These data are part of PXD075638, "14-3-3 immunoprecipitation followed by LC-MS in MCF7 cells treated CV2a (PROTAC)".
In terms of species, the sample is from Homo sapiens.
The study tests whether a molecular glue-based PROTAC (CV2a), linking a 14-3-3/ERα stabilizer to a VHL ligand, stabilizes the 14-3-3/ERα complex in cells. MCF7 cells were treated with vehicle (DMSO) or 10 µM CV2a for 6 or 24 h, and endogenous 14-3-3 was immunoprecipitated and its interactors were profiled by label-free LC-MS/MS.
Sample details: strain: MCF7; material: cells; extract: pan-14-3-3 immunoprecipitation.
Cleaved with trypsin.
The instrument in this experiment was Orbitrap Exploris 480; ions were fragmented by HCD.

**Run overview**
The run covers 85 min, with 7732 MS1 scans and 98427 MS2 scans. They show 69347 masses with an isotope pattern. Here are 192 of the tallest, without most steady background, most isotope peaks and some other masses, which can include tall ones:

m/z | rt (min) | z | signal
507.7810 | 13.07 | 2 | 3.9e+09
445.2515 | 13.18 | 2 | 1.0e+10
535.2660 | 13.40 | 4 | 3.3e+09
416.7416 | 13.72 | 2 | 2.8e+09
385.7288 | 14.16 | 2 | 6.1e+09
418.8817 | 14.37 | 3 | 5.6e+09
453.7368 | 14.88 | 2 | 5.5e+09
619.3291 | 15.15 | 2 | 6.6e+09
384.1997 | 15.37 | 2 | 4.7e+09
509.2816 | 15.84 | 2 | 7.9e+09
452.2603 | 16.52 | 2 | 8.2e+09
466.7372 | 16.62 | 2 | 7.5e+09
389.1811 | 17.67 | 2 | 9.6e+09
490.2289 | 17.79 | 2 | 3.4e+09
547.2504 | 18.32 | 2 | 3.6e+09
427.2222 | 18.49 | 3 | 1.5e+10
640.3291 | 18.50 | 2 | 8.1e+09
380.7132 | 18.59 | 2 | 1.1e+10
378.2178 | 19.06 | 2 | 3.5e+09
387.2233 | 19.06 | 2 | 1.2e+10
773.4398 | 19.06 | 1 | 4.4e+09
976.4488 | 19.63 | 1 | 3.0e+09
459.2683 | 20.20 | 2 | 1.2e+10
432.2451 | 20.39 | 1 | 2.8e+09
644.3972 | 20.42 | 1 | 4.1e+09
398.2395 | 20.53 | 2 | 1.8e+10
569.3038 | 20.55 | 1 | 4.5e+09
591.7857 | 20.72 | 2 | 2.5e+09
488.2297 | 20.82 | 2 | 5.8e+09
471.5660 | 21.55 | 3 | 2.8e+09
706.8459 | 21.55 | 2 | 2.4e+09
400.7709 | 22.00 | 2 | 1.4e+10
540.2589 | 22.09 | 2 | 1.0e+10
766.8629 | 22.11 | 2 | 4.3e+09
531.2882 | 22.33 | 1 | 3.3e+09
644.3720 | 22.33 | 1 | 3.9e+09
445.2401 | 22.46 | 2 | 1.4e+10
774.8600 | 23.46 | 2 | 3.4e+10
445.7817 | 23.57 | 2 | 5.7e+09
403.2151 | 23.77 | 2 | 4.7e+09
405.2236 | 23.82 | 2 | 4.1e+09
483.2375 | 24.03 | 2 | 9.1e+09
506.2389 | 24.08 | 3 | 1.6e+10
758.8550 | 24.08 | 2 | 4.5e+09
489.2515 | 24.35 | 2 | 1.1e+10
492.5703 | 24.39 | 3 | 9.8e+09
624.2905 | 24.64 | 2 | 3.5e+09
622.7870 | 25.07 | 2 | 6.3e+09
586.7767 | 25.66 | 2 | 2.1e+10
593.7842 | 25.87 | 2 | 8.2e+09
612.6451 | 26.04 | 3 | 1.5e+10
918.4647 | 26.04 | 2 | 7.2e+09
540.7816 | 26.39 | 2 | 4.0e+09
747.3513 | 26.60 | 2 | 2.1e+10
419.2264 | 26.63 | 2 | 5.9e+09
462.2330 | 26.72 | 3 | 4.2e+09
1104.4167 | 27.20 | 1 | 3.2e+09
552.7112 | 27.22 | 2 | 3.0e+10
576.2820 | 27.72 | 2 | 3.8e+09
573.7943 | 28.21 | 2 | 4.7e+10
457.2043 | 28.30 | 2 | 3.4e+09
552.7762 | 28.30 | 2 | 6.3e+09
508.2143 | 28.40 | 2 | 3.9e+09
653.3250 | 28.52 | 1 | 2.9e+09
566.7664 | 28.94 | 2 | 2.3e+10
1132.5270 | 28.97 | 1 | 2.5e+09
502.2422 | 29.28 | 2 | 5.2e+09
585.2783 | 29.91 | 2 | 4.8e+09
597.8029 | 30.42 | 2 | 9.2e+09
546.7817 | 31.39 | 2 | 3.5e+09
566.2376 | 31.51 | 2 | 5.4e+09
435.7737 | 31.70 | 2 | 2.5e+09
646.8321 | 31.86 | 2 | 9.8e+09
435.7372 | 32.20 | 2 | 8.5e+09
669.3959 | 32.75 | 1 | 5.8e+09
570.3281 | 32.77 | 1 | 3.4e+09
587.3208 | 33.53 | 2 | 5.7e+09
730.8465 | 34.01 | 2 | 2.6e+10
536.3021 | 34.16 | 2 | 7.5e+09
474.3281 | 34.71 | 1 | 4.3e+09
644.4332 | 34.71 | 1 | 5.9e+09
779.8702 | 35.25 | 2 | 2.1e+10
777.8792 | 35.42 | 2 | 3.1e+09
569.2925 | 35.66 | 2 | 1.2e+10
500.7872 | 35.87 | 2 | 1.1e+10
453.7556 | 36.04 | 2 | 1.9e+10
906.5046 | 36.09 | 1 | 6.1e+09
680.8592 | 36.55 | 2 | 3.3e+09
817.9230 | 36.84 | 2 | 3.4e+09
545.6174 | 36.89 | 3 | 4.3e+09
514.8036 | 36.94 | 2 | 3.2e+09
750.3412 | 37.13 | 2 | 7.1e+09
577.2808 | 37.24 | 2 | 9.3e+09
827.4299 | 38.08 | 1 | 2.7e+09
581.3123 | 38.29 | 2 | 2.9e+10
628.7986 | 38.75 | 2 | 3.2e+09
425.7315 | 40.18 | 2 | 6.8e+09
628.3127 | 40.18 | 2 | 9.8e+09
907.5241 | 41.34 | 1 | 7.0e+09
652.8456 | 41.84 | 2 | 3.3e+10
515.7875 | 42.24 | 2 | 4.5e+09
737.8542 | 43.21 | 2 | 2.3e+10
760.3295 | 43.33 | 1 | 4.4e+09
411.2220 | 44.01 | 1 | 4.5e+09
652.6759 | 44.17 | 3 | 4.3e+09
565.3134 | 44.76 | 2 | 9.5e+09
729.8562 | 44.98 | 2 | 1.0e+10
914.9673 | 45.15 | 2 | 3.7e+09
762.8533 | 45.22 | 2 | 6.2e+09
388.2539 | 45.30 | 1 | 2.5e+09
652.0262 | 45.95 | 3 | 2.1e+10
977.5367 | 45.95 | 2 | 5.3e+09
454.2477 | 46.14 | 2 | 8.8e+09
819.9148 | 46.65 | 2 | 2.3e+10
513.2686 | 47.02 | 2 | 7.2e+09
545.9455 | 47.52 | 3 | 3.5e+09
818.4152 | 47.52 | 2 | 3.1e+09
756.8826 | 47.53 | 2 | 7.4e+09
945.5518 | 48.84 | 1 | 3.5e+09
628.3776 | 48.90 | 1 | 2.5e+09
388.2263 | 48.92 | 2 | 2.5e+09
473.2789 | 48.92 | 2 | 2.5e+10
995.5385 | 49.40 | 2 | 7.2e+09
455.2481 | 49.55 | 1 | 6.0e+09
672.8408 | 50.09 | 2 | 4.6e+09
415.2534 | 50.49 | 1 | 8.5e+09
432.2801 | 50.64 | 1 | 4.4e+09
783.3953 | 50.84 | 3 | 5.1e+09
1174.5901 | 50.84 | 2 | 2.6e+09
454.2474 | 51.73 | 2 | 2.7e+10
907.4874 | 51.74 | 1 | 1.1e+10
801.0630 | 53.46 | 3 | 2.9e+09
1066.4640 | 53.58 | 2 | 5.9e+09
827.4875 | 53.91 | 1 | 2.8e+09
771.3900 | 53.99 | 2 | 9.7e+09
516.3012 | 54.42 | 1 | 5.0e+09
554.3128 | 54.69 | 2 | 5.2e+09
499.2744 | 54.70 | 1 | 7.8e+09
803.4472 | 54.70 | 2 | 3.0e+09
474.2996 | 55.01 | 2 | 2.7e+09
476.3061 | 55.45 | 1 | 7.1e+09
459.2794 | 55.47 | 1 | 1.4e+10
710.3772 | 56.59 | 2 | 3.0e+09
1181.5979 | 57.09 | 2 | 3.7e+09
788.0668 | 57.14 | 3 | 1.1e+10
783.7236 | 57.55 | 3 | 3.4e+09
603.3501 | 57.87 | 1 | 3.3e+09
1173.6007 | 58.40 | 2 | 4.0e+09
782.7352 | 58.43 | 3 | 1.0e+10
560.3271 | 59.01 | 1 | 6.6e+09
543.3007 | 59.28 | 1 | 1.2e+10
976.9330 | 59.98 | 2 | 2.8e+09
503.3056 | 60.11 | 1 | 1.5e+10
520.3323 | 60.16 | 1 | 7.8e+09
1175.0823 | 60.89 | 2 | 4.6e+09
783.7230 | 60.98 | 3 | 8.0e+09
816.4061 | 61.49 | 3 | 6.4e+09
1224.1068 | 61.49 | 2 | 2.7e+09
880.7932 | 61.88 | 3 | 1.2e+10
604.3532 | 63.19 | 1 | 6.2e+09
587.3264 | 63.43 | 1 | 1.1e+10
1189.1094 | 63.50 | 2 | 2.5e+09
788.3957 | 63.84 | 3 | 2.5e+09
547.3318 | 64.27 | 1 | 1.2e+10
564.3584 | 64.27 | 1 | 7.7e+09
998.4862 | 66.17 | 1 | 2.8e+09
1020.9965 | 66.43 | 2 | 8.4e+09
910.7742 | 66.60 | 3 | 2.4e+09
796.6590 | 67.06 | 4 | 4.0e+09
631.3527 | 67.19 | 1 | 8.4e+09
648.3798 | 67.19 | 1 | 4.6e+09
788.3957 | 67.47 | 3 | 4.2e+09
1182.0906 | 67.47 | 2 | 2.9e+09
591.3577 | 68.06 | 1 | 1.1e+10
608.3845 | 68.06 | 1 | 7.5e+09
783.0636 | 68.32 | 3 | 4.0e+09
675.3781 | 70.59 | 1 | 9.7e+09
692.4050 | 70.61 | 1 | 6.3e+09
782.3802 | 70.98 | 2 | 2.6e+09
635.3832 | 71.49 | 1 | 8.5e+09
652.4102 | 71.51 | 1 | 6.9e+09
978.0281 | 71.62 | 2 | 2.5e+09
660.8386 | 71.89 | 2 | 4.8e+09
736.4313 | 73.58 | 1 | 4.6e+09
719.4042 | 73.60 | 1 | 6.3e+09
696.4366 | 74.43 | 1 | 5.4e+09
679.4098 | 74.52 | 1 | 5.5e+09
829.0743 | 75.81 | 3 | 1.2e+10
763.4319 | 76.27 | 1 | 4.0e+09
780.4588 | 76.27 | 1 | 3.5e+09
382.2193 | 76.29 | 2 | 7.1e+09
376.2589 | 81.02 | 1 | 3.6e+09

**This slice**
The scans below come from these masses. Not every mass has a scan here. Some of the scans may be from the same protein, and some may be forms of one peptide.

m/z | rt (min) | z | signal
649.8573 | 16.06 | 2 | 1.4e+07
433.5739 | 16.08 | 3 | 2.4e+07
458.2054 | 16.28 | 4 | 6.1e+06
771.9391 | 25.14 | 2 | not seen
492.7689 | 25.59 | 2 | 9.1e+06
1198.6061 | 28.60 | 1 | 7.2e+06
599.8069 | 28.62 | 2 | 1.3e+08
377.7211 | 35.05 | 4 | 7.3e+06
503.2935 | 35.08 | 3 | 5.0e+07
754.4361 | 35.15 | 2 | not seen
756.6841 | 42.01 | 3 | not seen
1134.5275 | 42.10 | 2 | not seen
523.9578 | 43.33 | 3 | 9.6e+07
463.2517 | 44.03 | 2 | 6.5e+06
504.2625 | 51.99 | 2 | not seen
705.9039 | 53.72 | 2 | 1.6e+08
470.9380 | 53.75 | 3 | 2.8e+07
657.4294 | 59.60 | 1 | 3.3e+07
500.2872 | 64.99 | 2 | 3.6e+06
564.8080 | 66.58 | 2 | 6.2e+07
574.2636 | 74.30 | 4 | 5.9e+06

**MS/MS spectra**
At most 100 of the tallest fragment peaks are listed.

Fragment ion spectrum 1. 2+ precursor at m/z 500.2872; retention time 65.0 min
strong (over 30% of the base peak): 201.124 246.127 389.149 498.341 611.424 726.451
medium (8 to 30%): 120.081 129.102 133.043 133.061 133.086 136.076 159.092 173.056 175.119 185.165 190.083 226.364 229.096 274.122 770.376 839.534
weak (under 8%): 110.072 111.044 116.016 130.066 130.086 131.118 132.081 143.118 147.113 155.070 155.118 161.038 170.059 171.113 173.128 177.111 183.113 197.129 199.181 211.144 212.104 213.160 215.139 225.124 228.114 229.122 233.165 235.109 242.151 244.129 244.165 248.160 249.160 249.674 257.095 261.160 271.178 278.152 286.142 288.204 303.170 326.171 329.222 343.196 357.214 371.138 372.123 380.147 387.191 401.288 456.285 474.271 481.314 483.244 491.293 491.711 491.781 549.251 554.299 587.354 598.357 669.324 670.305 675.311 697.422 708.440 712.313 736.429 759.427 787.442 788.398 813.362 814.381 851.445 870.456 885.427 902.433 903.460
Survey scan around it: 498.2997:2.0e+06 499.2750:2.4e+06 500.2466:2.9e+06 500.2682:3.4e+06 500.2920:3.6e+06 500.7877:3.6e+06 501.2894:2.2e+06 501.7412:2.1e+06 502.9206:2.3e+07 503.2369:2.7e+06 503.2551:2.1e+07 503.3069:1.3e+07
Best match: C[+57.0215]LDLPLLR 99%
Protein: Isoform 5 of Synaptotagmin-like protein 2 (SYTL2, Q9HCH5-7) (or a close relative)
Identified fragments: 175.12 y1 +R, 288.20 y2 +L, 401.29 y3 +L, 498.34 y4 +P, 249.67 y4(2+), 611.42 y5 +L, 726.45 y6 +D, 839.53 y7 +L, 274.12 b2 +C[+57.0215]L, 389.15 b3 +D, 271.18 y2-17, 481.31 y4-17, 708.44 y6-18, 371.14 b3-18, 133.04 a1, 246.13 a2, 211.14 int LP, 326.17 int DLP

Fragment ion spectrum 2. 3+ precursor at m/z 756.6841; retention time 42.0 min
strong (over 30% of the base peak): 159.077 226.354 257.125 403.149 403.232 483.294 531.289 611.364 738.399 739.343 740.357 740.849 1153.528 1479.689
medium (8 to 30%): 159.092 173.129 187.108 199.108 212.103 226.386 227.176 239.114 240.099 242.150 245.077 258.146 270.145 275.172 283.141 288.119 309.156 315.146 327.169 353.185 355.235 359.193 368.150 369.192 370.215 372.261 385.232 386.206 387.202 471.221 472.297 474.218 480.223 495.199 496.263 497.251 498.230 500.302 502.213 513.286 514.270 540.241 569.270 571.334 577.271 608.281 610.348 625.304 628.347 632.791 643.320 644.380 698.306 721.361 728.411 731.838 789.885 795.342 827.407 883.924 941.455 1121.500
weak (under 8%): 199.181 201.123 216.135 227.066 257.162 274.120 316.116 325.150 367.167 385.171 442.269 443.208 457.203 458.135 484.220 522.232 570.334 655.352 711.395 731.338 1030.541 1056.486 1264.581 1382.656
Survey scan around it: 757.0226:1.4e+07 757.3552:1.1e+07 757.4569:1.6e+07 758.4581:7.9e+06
Best match: SAEDVSTVPTQPDNPFSHPDK 99%
Protein: Isoform 5 of Synaptotagmin-like protein 2 (SYTL2, Q9HCH5-7) (or a close relative)
Identified fragments: 359.19 y3 +PDK, 827.41 y7, 941.46 y8 +N, 471.22 y8(2+), 1056.49 y9 +D, 1153.53 y10 +P, 577.27 y10(2+), 1382.66 y12 +TQ, 1479.69 y13 +P, 740.36 y13(2+), 789.89 y14(2+) +V, 883.92 y16(2+) +ST, 159.08 b2 +SA, 288.12 b3 +E, 403.15 b4 +D, 502.21 b5 +V, 283.14 y5-18(2+), 1264.58 y11-17, 632.79 y11-17(2+), 731.34 y13-18(2+), 731.84 y13-17(2+), 474.22 a5, 309.16 int PTQ-18, 316.12 int AED, 327.17 int PTQ

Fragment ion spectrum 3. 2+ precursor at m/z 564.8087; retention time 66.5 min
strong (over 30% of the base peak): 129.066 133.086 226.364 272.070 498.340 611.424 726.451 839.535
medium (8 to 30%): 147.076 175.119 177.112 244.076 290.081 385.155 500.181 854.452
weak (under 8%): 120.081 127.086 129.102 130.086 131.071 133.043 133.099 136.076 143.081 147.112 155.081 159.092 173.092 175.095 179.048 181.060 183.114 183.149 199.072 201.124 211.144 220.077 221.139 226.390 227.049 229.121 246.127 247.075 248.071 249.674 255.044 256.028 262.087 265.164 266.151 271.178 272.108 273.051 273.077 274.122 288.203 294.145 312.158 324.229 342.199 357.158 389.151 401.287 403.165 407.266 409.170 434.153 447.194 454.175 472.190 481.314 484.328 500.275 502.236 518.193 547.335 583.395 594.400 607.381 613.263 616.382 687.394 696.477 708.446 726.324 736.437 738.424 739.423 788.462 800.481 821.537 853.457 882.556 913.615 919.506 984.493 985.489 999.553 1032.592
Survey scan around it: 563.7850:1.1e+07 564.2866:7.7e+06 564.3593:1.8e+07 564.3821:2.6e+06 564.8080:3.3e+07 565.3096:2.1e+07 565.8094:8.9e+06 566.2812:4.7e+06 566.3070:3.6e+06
Compared with scan 1, the neutral mass is about 129.04 Da heavier. Shared peaks include that scan's y1, y2, y3, y4, y4(2+), y5, y6 and y7. Shifted by that mass: that scan's b2 to 403.17 (b3 here), b3 to 518.19 (b4 here).
Best match: EC[+57.0215]LDLPLLR 99%
Protein: Isoform 5 of Synaptotagmin-like protein 2 (SYTL2, Q9HCH5-7) (or a close relative)
Identified fragments: 175.12 y1 +R, 288.20 y2 +L, 401.29 y3 +L, 498.34 y4 +P, 249.67 y4(2+), 611.42 y5 +L, 726.45 y6 +D, 839.54 y7 +L, 290.08 b2 +EC[+57.0215], 403.17 b3 +L, 518.19 b4 +D, 271.18 y2-17, 481.31 y4-17, 594.40 y5-17, 708.45 y6-18, 272.07 b2-18, 385.16 b3-18, 500.18 b4-18, 613.26 b5-18, 262.09 a2, 183.15 int LP-28, 211.14 int LP, 324.23 int LPL, 502.24 int C[+57.0215]LDL, 133.04 imm. C(cam)
Probable second peptide in the scan: AAMDMTVFLK/2 at m/z 563.78, with 143.08 b2, 147.11 y1, 274.12 b3, 389.15 b4, 407.27 y3, 607.38 y5, 738.42 y6, 984.49 y8

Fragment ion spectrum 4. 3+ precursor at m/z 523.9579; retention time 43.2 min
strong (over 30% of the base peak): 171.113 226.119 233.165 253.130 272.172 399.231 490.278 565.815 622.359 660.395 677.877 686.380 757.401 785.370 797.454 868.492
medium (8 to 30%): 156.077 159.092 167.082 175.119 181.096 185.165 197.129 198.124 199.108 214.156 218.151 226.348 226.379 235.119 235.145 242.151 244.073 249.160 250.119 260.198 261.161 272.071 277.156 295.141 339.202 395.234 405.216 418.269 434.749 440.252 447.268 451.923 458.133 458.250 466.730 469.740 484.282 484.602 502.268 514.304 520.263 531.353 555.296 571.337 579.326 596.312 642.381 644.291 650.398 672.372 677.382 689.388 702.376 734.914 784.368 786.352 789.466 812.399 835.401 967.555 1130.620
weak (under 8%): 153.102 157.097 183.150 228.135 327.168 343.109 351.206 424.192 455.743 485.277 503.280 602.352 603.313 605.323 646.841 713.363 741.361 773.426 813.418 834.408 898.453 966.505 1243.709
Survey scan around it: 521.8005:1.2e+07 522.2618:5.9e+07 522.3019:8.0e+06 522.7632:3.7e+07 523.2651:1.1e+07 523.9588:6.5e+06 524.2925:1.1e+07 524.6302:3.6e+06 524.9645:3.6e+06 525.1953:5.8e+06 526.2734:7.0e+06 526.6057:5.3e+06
Best match: TPQLYVAHEIGTIK 99%
Protein: Isoform 5 of Synaptotagmin-like protein 2 (SYTL2, Q9HCH5-7) (or a close relative)
Identified fragments: 260.20 y2 +IK, 418.27 y4 +GT, 531.35 y5 +I, 660.40 y6 +E, 797.45 y7 +H, 399.23 y7(2+), 868.49 y8 +A, 434.75 y8(2+), 967.56 y9 +V, 484.28 y9(2+), 1130.62 y10 +Y, 565.82 y10(2+), 1243.71 y11 +L, 622.36 y11(2+), 686.38 y12(2+) +Q, 734.91 y13(2+) +P, 490.28 y13(3+), 199.11 b2 +TP, 327.17 b3 +Q, 440.25 b4 +L, 603.31 b5 +Y, 702.38 b6 +V, 773.43 b7 +A, 455.74 b8(2+) +H, 520.26 b9(2+) +E, 605.32 b11(2+) +IG, 642.38 y6-18, 677.38 y12-18(2+), 677.88 y12-17(2+), 181.10 b2-18, 596.31 b11-18(2+), 646.84 b12-18(2+), 171.11 a2, 339.20 int PQL, 405.22 int QLY, 502.27 int PQLY, 672.37 int PQLYVA

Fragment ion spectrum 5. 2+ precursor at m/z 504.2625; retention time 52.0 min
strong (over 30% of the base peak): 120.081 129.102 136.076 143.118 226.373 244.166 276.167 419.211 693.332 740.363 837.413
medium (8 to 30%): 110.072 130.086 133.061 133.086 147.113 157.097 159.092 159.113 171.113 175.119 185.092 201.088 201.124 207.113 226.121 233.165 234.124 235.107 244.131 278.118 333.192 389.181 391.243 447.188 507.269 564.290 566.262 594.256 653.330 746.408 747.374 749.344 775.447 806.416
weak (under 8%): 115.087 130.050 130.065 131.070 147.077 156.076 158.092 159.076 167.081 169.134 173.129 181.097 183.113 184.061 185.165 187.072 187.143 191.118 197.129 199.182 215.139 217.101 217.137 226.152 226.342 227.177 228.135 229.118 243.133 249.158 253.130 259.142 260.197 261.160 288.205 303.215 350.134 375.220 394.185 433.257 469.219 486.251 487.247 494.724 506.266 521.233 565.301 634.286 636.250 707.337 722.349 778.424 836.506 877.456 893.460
Best match: AVPSFDFPK 99%
Protein: Serine/threonine-protein kinase ULK1 (ULK1, O75385)
Identified fragments: 147.11 y1 +K, 244.17 y2 +P, 506.27 y4 +DF, 653.33 y5 +F, 740.36 y6 +S, 837.41 y7 +P, 419.21 y7(2+), 171.11 b2 +AV, 129.10 y1-18, 130.09 y1-17, 722.35 y6-18, 143.12 a2, 350.13 int SFD, 447.19 int PSFD, 594.26 int PSFDF, 120.08 imm. F

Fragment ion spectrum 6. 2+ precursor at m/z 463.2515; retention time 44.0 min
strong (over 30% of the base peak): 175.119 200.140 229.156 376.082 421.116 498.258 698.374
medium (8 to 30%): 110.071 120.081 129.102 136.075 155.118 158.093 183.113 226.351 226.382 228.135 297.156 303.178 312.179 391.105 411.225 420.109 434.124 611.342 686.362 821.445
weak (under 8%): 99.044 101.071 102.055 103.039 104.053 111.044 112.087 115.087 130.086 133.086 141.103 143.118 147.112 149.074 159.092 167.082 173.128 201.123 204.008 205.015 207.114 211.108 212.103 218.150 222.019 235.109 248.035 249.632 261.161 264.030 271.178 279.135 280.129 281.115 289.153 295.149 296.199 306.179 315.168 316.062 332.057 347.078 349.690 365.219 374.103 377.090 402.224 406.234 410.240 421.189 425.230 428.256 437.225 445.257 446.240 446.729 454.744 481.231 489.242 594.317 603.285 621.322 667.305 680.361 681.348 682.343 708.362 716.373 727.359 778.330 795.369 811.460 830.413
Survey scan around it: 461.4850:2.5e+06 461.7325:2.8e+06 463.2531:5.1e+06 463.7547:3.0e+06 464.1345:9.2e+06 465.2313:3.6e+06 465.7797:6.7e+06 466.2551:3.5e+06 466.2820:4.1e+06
Best match: NLSIWHR 99%
Protein: Isoform 5 of Synaptotagmin-like protein 2 (SYTL2, Q9HCH5-7) (or a close relative)
Identified fragments: 175.12 y1 +R, 312.18 y2 +H, 498.26 y3 +W, 611.34 y4 +I, 306.18 y4(2+), 698.37 y5 +S, 349.69 y5(2+), 811.46 y6 +L, 406.23 y6(2+), 228.14 b2 +NL, 315.17 b3 +S, 158.09 y1-17, 295.15 y2-17, 481.23 y3-17, 594.32 y4-17, 680.36 y5-18, 681.35 y5-17, 211.11 b2-17, 297.16 b3-18, 410.24 b4-18, 411.23 b4-17, 200.14 a2, 454.74 precursor-17(2+), 173.13 int LS-28, 183.11 int LS-18, 201.12 int LS, 110.07 imm. H, 112.09 imm. R-17, 159.09 imm. W

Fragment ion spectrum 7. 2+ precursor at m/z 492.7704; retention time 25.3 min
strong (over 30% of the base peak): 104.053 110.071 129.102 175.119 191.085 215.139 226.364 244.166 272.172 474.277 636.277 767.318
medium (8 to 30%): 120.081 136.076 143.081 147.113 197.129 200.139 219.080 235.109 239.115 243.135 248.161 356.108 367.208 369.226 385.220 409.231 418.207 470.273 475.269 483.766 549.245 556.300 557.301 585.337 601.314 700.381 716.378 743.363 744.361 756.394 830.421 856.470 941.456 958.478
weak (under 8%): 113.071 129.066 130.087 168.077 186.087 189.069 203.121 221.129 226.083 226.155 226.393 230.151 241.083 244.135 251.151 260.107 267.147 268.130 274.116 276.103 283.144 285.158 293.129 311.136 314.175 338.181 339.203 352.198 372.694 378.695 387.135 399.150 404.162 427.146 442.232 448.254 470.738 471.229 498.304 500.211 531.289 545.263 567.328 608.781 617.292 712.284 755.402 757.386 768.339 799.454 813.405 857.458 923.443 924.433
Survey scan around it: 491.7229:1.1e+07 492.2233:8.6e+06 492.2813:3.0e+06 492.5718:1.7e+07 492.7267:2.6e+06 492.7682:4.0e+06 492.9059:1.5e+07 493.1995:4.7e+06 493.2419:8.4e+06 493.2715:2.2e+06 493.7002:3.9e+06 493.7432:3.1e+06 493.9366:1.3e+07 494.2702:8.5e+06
Best match: QGVVMTPPR 99%
Protein: Serine/threonine-protein kinase ULK1 (ULK1, O75385)
Identified fragments: 175.12 y1 +R, 272.17 y2 +P, 369.23 y3 +P, 470.27 y4 +T, 601.31 y5 +M, 700.38 y6 +V, 799.45 y7 +V, 856.47 y8 +G, 186.09 b2 +QG, 285.16 b3 +V, 352.20 y3-17, 168.08 b2-18, 267.15 b3-18, 268.13 b3-17, 483.77 precursor-18(2+), 104.05 imm. M
Probable second peptide in the scan: LESGMQNMSIHTK/3 at m/z 492.57, with 147.11 y1, 243.14 b2, 248.16 y2, 385.22 y3, 498.30 y4, 585.34 y5, 716.38 y6, 830.42 y7, 958.48 y8

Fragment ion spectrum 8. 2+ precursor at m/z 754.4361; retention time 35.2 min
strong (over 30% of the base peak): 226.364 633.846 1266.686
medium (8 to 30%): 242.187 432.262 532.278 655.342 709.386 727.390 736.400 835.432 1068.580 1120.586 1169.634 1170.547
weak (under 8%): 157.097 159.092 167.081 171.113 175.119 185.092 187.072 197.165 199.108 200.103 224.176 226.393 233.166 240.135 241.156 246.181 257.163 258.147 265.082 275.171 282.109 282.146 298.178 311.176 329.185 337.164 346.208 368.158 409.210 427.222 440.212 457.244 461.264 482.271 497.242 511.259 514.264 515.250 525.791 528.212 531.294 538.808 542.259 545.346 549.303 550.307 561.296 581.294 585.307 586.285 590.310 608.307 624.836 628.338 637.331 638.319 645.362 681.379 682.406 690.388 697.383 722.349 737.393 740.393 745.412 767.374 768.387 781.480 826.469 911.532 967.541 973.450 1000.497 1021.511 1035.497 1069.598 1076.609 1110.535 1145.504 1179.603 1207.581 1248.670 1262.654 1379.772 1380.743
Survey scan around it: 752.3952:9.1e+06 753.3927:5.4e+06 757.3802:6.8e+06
Best match: KLPTTGEVHIWVK 99%
Protein: Isoform 5 of Synaptotagmin-like protein 2 (SYTL2, Q9HCH5-7) (or a close relative)
Identified fragments: 246.18 y2 +VK, 432.26 y3 +W, 545.35 y4 +I, 682.41 y5 +H, 781.48 y6 +V, 967.54 y8 +GE, 1068.58 y9 +T, 1169.63 y10 +T, 1266.69 y11 +P, 633.85 y11(2+), 1379.77 y12 +L, 690.39 y12(2+), 242.19 b2 +KL, 826.47 b8, 482.27 b9(2+) +H, 1076.61 b10 +I, 538.81 b10(2+), 681.38 b12(2+) +WV, 525.79 y9-18(2+), 1248.67 y11-18, 624.84 y11-18(2+), 224.18 b2-18, 709.39 b7-18, 159.09 imm. W

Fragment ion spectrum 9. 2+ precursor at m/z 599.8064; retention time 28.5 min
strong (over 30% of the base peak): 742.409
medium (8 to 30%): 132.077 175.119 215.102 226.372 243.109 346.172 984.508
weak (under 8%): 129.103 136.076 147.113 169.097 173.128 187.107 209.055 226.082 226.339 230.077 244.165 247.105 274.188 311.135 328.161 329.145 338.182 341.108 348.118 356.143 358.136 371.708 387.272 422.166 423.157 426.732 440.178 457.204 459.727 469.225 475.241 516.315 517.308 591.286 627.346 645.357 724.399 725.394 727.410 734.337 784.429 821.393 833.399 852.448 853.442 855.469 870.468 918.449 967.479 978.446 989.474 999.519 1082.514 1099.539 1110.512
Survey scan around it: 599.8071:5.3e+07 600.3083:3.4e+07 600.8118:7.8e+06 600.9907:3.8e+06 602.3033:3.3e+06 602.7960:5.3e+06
Best match: VDNQPEELVR 99%
Protein: Isoform 5 of Synaptotagmin-like protein 2 (SYTL2, Q9HCH5-7) (or a close relative)
Identified fragments: 175.12 y1 +R, 274.19 y2 +V, 387.27 y3 +L, 516.32 y4 +E, 645.36 y5 +E, 742.41 y6 +P, 371.71 y6(2+), 870.47 y7 +Q, 984.51 y8 +N, 1099.54 y9 +D, 215.10 b2 +VD, 329.15 b3 +N, 457.20 b4 +Q, 627.35 y5-18, 724.40 y6-18, 853.44 y7-17, 426.73 y7-18(2+), 967.48 y8-17, 1082.51 y9-17, 311.14 b3-18, 440.18 b4-17, 187.11 a2, 230.08 int DN, 243.11 int NQ, 356.14 int PEE, 358.14 int DNQ, 469.23 int PEEL
Probable second peptide in the scan: SLGSAGPSGTLPR/2 at m/z 600.32, with 727.41 y7, 784.43 y8, 855.47 y9, 999.52 y11

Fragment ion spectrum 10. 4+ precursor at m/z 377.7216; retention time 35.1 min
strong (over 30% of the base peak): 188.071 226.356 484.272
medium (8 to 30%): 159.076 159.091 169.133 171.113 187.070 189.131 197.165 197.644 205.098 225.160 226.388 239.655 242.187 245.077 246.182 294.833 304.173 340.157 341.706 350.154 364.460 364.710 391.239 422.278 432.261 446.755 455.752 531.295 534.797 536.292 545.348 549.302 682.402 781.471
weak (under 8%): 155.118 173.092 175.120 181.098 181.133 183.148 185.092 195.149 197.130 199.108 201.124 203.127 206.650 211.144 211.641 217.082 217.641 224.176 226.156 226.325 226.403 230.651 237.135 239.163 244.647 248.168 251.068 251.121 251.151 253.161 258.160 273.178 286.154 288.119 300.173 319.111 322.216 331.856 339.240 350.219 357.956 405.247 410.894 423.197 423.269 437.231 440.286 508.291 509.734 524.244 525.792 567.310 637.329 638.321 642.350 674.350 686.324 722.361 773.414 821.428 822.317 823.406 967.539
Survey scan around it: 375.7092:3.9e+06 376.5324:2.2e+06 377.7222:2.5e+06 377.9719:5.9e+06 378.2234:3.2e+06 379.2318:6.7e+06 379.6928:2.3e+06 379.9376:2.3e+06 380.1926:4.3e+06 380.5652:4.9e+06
Same neutral mass as scan 8, at another charge and at about the same time. The peaks in common include that scan's b2, y2, y3, y4, y5, y6 and y8.
Best match: KLPTTGEVHIWVK 99%
Protein: Isoform 5 of Synaptotagmin-like protein 2 (SYTL2, Q9HCH5-7) (or a close relative)
Identified fragments: 246.18 y2 +VK, 432.26 y3 +W, 545.35 y4 +I, 273.18 y4(2+), 682.40 y5 +H, 341.71 y5(2+), 781.47 y6 +V, 391.24 y6(2+), 304.17 y7(3+) +E, 967.54 y8 +G, 484.27 y8(2+), 534.80 y9(2+) +T, 242.19 b2 +KL, 339.24 b3 +P, 440.29 b4 +T, 446.76 y7-18(2+), 525.79 y9-18(2+), 224.18 b2-18, 225.16 b2-17, 322.22 b3-17, 422.28 b4-18, 211.64 b4-18(2+), 288.12 int TGE, 350.22 int VHI, 423.20 int GEVH, 437.23 int HIW, 159.09 imm. W

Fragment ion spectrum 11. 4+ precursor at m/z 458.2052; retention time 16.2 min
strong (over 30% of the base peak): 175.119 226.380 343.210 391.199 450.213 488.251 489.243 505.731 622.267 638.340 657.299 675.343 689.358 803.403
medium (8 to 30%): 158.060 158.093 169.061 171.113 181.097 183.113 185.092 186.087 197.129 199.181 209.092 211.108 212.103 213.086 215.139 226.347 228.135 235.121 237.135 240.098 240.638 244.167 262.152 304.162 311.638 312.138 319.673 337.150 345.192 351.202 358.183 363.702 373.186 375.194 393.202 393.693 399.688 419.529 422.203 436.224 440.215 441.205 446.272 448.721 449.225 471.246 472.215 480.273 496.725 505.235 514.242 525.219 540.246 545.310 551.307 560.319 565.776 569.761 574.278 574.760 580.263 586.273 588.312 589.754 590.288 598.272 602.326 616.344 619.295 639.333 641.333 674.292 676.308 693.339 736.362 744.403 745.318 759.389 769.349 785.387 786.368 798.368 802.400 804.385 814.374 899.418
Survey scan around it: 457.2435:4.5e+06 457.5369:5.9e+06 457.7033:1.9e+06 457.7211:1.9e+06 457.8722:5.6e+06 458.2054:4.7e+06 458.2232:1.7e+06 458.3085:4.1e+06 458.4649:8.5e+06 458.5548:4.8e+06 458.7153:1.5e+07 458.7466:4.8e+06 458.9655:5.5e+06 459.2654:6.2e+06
Best match: KFDPM[+15.9949]GQQ[-17.0265]TC[+57.0215]SAHPAR 40%; KFDPM[+15.9949]GQ[-17.0265]QTC[+57.0215]SAHPAR 35%
Same sequence; the site is what is uncertain.
Protein: H/ACA ribonucleoprotein complex subunit 3 (NOP10, Q9NPE3), if the peptide is right
Identified fragments under the best match: 175.12 y1 +R, 343.21 y3 +PA, 480.27 y4 +H, 240.64 y4(2+), 551.31 y5 +A, 638.34 y6 +S, 319.67 y6(2+), 798.37 y7 +C[+57.0215], 399.69 y7(2+), 899.42 y8 +T, 450.21 y8(2+), 505.73 y9(2+) +Q[-17.0265], 569.76 y10(2+) +Q, 598.27 y11(2+) +G, 391.20 b3 +KFD, 488.25 b4 +P, 158.09 y1-17, 441.21 y8-18(2+), 496.73 y9-18(2+), 589.75 y11-17(2+), 373.19 b3-18, 674.29 b6-18

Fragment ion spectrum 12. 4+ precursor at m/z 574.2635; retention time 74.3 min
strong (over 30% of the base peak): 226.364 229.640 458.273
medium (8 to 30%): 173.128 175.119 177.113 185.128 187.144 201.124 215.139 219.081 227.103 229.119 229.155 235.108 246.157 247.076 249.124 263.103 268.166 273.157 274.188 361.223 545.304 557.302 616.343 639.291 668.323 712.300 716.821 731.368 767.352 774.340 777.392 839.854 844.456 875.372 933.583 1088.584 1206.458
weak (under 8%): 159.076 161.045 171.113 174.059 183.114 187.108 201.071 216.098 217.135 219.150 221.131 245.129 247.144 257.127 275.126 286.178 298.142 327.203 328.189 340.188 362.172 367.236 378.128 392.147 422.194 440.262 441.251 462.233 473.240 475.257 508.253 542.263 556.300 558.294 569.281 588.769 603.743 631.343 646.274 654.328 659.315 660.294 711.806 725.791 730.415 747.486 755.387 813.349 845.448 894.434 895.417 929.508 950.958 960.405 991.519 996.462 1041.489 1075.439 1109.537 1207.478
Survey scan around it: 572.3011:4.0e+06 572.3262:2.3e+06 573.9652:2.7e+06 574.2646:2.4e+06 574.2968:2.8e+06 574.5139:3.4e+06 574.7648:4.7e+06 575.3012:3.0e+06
Best match: MDFDEFFHHPFLDASPSVR 99%
Protein: Serine/threonine-protein kinase ULK1 (ULK1, O75385)
Identified fragments: 175.12 y1 +R, 274.19 y2 +V, 361.22 y3 +S, 458.27 y4 +P, 229.64 y4(2+), 545.30 y5 +S, 273.16 y5(2+), 616.34 y6 +A, 731.37 y7 +D, 844.46 y8 +L, 991.52 y9 +F, 1088.58 y10 +P, 755.39 y13(2+) +FHH, 950.96 y16(2+) +DEF, 247.08 b2 +MD, 1206.46 b9, 603.74 b9(2+), 725.79 b11(2+) +PF, 839.85 b13(2+) +LD, 875.37 b14(2+) +A, 440.26 y4-18, 441.25 y4-17, 221.13 y4-17(2+), 219.08 a2, 159.08 int AS, 187.11 int SV, 201.12 int LD-28, 217.14 int PF-28, 229.12 int LD, 235.11 int DF-28, 245.13 int PF, 263.10 int DF, 275.13 int HH, 378.13 int DFD, 392.15 int FDE, 422.19 int FHH, 473.24 int PFLD

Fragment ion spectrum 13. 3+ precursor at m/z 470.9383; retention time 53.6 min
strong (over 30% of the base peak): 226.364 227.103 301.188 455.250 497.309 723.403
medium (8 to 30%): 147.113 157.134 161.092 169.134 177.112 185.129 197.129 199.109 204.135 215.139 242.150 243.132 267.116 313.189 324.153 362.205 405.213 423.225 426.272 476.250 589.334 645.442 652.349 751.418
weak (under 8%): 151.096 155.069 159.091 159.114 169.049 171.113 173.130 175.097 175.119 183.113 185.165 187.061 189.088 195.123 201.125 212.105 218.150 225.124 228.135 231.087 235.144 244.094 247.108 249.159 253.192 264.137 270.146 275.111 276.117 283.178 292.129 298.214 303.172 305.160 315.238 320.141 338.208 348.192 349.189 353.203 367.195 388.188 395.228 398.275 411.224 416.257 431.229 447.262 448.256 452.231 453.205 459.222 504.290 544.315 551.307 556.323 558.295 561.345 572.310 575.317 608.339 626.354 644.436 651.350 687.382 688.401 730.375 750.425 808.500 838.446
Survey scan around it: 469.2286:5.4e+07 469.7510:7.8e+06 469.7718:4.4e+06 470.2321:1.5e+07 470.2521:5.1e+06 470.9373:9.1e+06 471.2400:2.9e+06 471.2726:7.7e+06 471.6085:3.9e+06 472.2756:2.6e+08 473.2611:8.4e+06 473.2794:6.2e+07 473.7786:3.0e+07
Best match: LALQYVPEPVPGK 99%
Protein: Isoform 5 of Synaptotagmin-like protein 2 (SYTL2, Q9HCH5-7) (or a close relative)
Identified fragments: 147.11 y1 +K, 204.14 y2 +G, 301.19 y3 +P, 151.10 y3(2+), 497.31 y5 +PV, 249.16 y5(2+), 626.35 y6 +E, 723.40 y7 +P, 362.21 y7(2+), 185.13 b2 +LA, 298.21 b3 +L, 426.27 b4 +Q, 589.33 b5 +Y, 688.40 b6 +V, 283.18 y3-18, 608.34 y6-18, 353.20 y7-18(2+), 572.31 b5-17, 157.13 a2, 398.28 a4, 313.19 int ALQ, 405.21 int LQY, 423.23 int VPEP, 476.25 int ALQY

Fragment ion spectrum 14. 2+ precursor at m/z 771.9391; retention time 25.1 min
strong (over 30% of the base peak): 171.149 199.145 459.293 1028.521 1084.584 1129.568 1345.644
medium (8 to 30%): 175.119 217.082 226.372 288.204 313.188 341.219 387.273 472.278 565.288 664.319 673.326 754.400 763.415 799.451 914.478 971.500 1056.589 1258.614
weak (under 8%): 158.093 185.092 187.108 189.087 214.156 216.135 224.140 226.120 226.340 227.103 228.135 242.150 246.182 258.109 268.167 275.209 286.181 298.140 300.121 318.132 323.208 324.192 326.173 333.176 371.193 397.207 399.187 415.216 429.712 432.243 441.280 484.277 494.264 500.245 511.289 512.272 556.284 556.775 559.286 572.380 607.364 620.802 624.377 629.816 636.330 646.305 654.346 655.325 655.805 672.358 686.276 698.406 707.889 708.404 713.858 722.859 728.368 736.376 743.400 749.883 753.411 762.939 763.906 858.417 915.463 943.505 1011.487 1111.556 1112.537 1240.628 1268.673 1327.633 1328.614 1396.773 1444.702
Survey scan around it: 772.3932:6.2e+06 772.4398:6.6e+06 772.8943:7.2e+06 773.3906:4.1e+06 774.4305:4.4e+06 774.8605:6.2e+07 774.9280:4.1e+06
Best match: RVC[+57.0215]EEIAIIPSKK 90%
Protein: Small ribosomal subunit protein eS17 (RPS17, P08708)
Identified fragments: 275.21 y2 +KK, 459.29 y4 +PS, 572.38 y5 +I, 858.42 b7, 429.71 b7(2+), 971.50 b8 +I, 1084.58 b9 +I, 1268.67 b11 +PS, 1396.77 b12 +K, 441.28 y4-18, 399.19 b3-17, 943.51 a8, 1056.59 a9, 762.94 precursor-18(2+)

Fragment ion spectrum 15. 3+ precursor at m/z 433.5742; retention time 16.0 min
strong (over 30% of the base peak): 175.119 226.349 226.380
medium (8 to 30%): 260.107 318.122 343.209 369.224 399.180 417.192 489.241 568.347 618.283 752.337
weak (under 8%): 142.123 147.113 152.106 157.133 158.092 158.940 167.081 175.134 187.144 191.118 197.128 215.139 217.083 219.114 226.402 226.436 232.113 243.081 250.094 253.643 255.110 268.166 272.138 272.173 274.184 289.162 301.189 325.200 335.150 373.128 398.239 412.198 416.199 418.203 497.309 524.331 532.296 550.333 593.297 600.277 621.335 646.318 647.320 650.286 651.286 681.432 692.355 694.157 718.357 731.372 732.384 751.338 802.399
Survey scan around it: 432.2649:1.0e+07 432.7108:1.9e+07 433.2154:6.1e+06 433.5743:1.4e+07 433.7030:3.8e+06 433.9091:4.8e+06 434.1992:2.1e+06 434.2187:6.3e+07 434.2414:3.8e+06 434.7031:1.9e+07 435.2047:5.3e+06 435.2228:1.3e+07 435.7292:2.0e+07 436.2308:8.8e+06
Best match: KTAPVALEAENR 99%
Protein: Isoform 5 of Synaptotagmin-like protein 2 (SYTL2, Q9HCH5-7) (or a close relative)
Identified fragments: 175.12 y1 +R, 289.16 y2 +N, 418.20 y3 +E, 489.24 y4 +A, 618.28 y5 +E, 731.37 y6 +L, 802.40 y7 +A, 301.19 b3 +KTA, 398.24 b4 +P, 497.31 b5 +V, 568.35 b6 +A, 681.43 b7 +L, 158.09 y1-17, 272.14 y2-17, 600.28 y5-18, 550.33 b6-18, 268.17 int APV

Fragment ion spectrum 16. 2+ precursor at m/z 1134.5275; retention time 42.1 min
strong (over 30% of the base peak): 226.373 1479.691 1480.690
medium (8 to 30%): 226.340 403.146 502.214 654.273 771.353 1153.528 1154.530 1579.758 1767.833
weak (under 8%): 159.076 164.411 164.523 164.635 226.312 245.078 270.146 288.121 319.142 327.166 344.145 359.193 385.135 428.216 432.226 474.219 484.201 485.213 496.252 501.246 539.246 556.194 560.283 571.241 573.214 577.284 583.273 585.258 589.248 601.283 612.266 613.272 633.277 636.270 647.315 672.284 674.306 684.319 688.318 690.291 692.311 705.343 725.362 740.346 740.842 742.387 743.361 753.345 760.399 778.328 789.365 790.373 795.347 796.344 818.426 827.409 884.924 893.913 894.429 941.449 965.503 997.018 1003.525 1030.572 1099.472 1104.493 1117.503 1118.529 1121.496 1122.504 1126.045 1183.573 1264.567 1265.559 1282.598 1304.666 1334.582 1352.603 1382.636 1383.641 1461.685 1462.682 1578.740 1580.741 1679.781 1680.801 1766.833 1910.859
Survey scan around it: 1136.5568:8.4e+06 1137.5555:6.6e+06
The same neutral mass as scan 2, at another charge and at about the same time. Recurring here: that scan's b5, y3, y7, y8, y10, y12, y13 and y13(2+).
Best match: SAEDVSTVPTQPDNPFSHPDK 99%
Protein: Isoform 5 of Synaptotagmin-like protein 2 (SYTL2, Q9HCH5-7) (or a close relative)
Identified fragments: 359.19 y3 +PDK, 496.25 y4 +H, 827.41 y7 +PFS, 941.45 y8 +N, 1153.53 y10 +PD, 1382.64 y12 +TQ, 1479.69 y13 +P, 740.35 y13(2+), 1578.74 y14 +V, 1766.83 y16 +ST, 159.08 b2 +SA, 288.12 b3 +E, 403.15 b4 +D, 502.21 b5 +V, 589.25 b6 +S, 690.29 b7 +T, 789.37 b8 +V, 1264.57 y11-17, 1461.69 y13-18, 385.14 b4-18, 484.20 b5-18, 571.24 b6-18, 672.28 b7-18, 771.35 b8-18, 474.22 a5, 327.17 int PTQ, 344.15 int EDV, 539.25 int PTQPD, 1265.56 y11-17 isotope, 1383.64 y12 isotope

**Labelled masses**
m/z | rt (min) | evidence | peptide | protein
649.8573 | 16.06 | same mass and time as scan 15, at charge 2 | KTAPVALEAENR | SYTL2 (or a close relative)
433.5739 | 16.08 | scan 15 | KTAPVALEAENR | SYTL2 (or a close relative)
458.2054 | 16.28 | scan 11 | KFDPM[+15.9949]GQQ[-17.0265]TC[+57.0215]SAHPAR (only a guess) | NOP10, if the peptide is right
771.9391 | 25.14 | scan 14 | RVC[+57.0215]EEIAIIPSKK | RPS17
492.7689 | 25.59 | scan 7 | QGVVMTPPR | ULK1
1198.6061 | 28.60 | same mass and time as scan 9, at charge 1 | VDNQPEELVR | SYTL2 (or a close relative)
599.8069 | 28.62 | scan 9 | VDNQPEELVR | SYTL2 (or a close relative)
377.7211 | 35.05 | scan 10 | KLPTTGEVHIWVK | SYTL2 (or a close relative)
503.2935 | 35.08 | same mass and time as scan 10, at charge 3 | KLPTTGEVHIWVK | SYTL2 (or a close relative)
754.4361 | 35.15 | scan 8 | KLPTTGEVHIWVK | SYTL2 (or a close relative)
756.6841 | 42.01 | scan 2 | SAEDVSTVPTQPDNPFSHPDK | SYTL2 (or a close relative)
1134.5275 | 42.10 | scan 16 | SAEDVSTVPTQPDNPFSHPDK | SYTL2 (or a close relative)
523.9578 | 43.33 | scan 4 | TPQLYVAHEIGTIK | SYTL2 (or a close relative)
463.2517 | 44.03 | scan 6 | NLSIWHR | SYTL2 (or a close relative)
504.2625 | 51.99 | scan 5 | AVPSFDFPK | ULK1
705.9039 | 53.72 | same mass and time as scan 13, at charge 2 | LALQYVPEPVPGK | SYTL2 (or a close relative)
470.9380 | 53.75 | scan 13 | LALQYVPEPVPGK | SYTL2 (or a close relative)
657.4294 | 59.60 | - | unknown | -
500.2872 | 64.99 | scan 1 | C[+57.0215]LDLPLLR | SYTL2 (or a close relative)
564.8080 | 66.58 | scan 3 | EC[+57.0215]LDLPLLR | SYTL2 (or a close relative)
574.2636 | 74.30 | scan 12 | MDFDEFFHHPFLDASPSVR | ULK1

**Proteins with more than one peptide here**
- Scans 1, 2, 3, 4, 6, 8, 9, 10, 13, 15 and 16: 9 peptides of Isoform 5 of Synaptotagmin-like protein 2 (SYTL2, Q9HCH5-7). These scans cover residues 697-710, 847-877, 1037-1043, 1080-1091 and 1096-1130 of its 1256 residues. Each could also come from a close relative.
- Scans 5, 7 and 12: 3 peptides of Serine/threonine-protein kinase ULK1 (ULK1, O75385). These scans cover residues 267-285, 627-635 and 649-657 of its 1050 residues.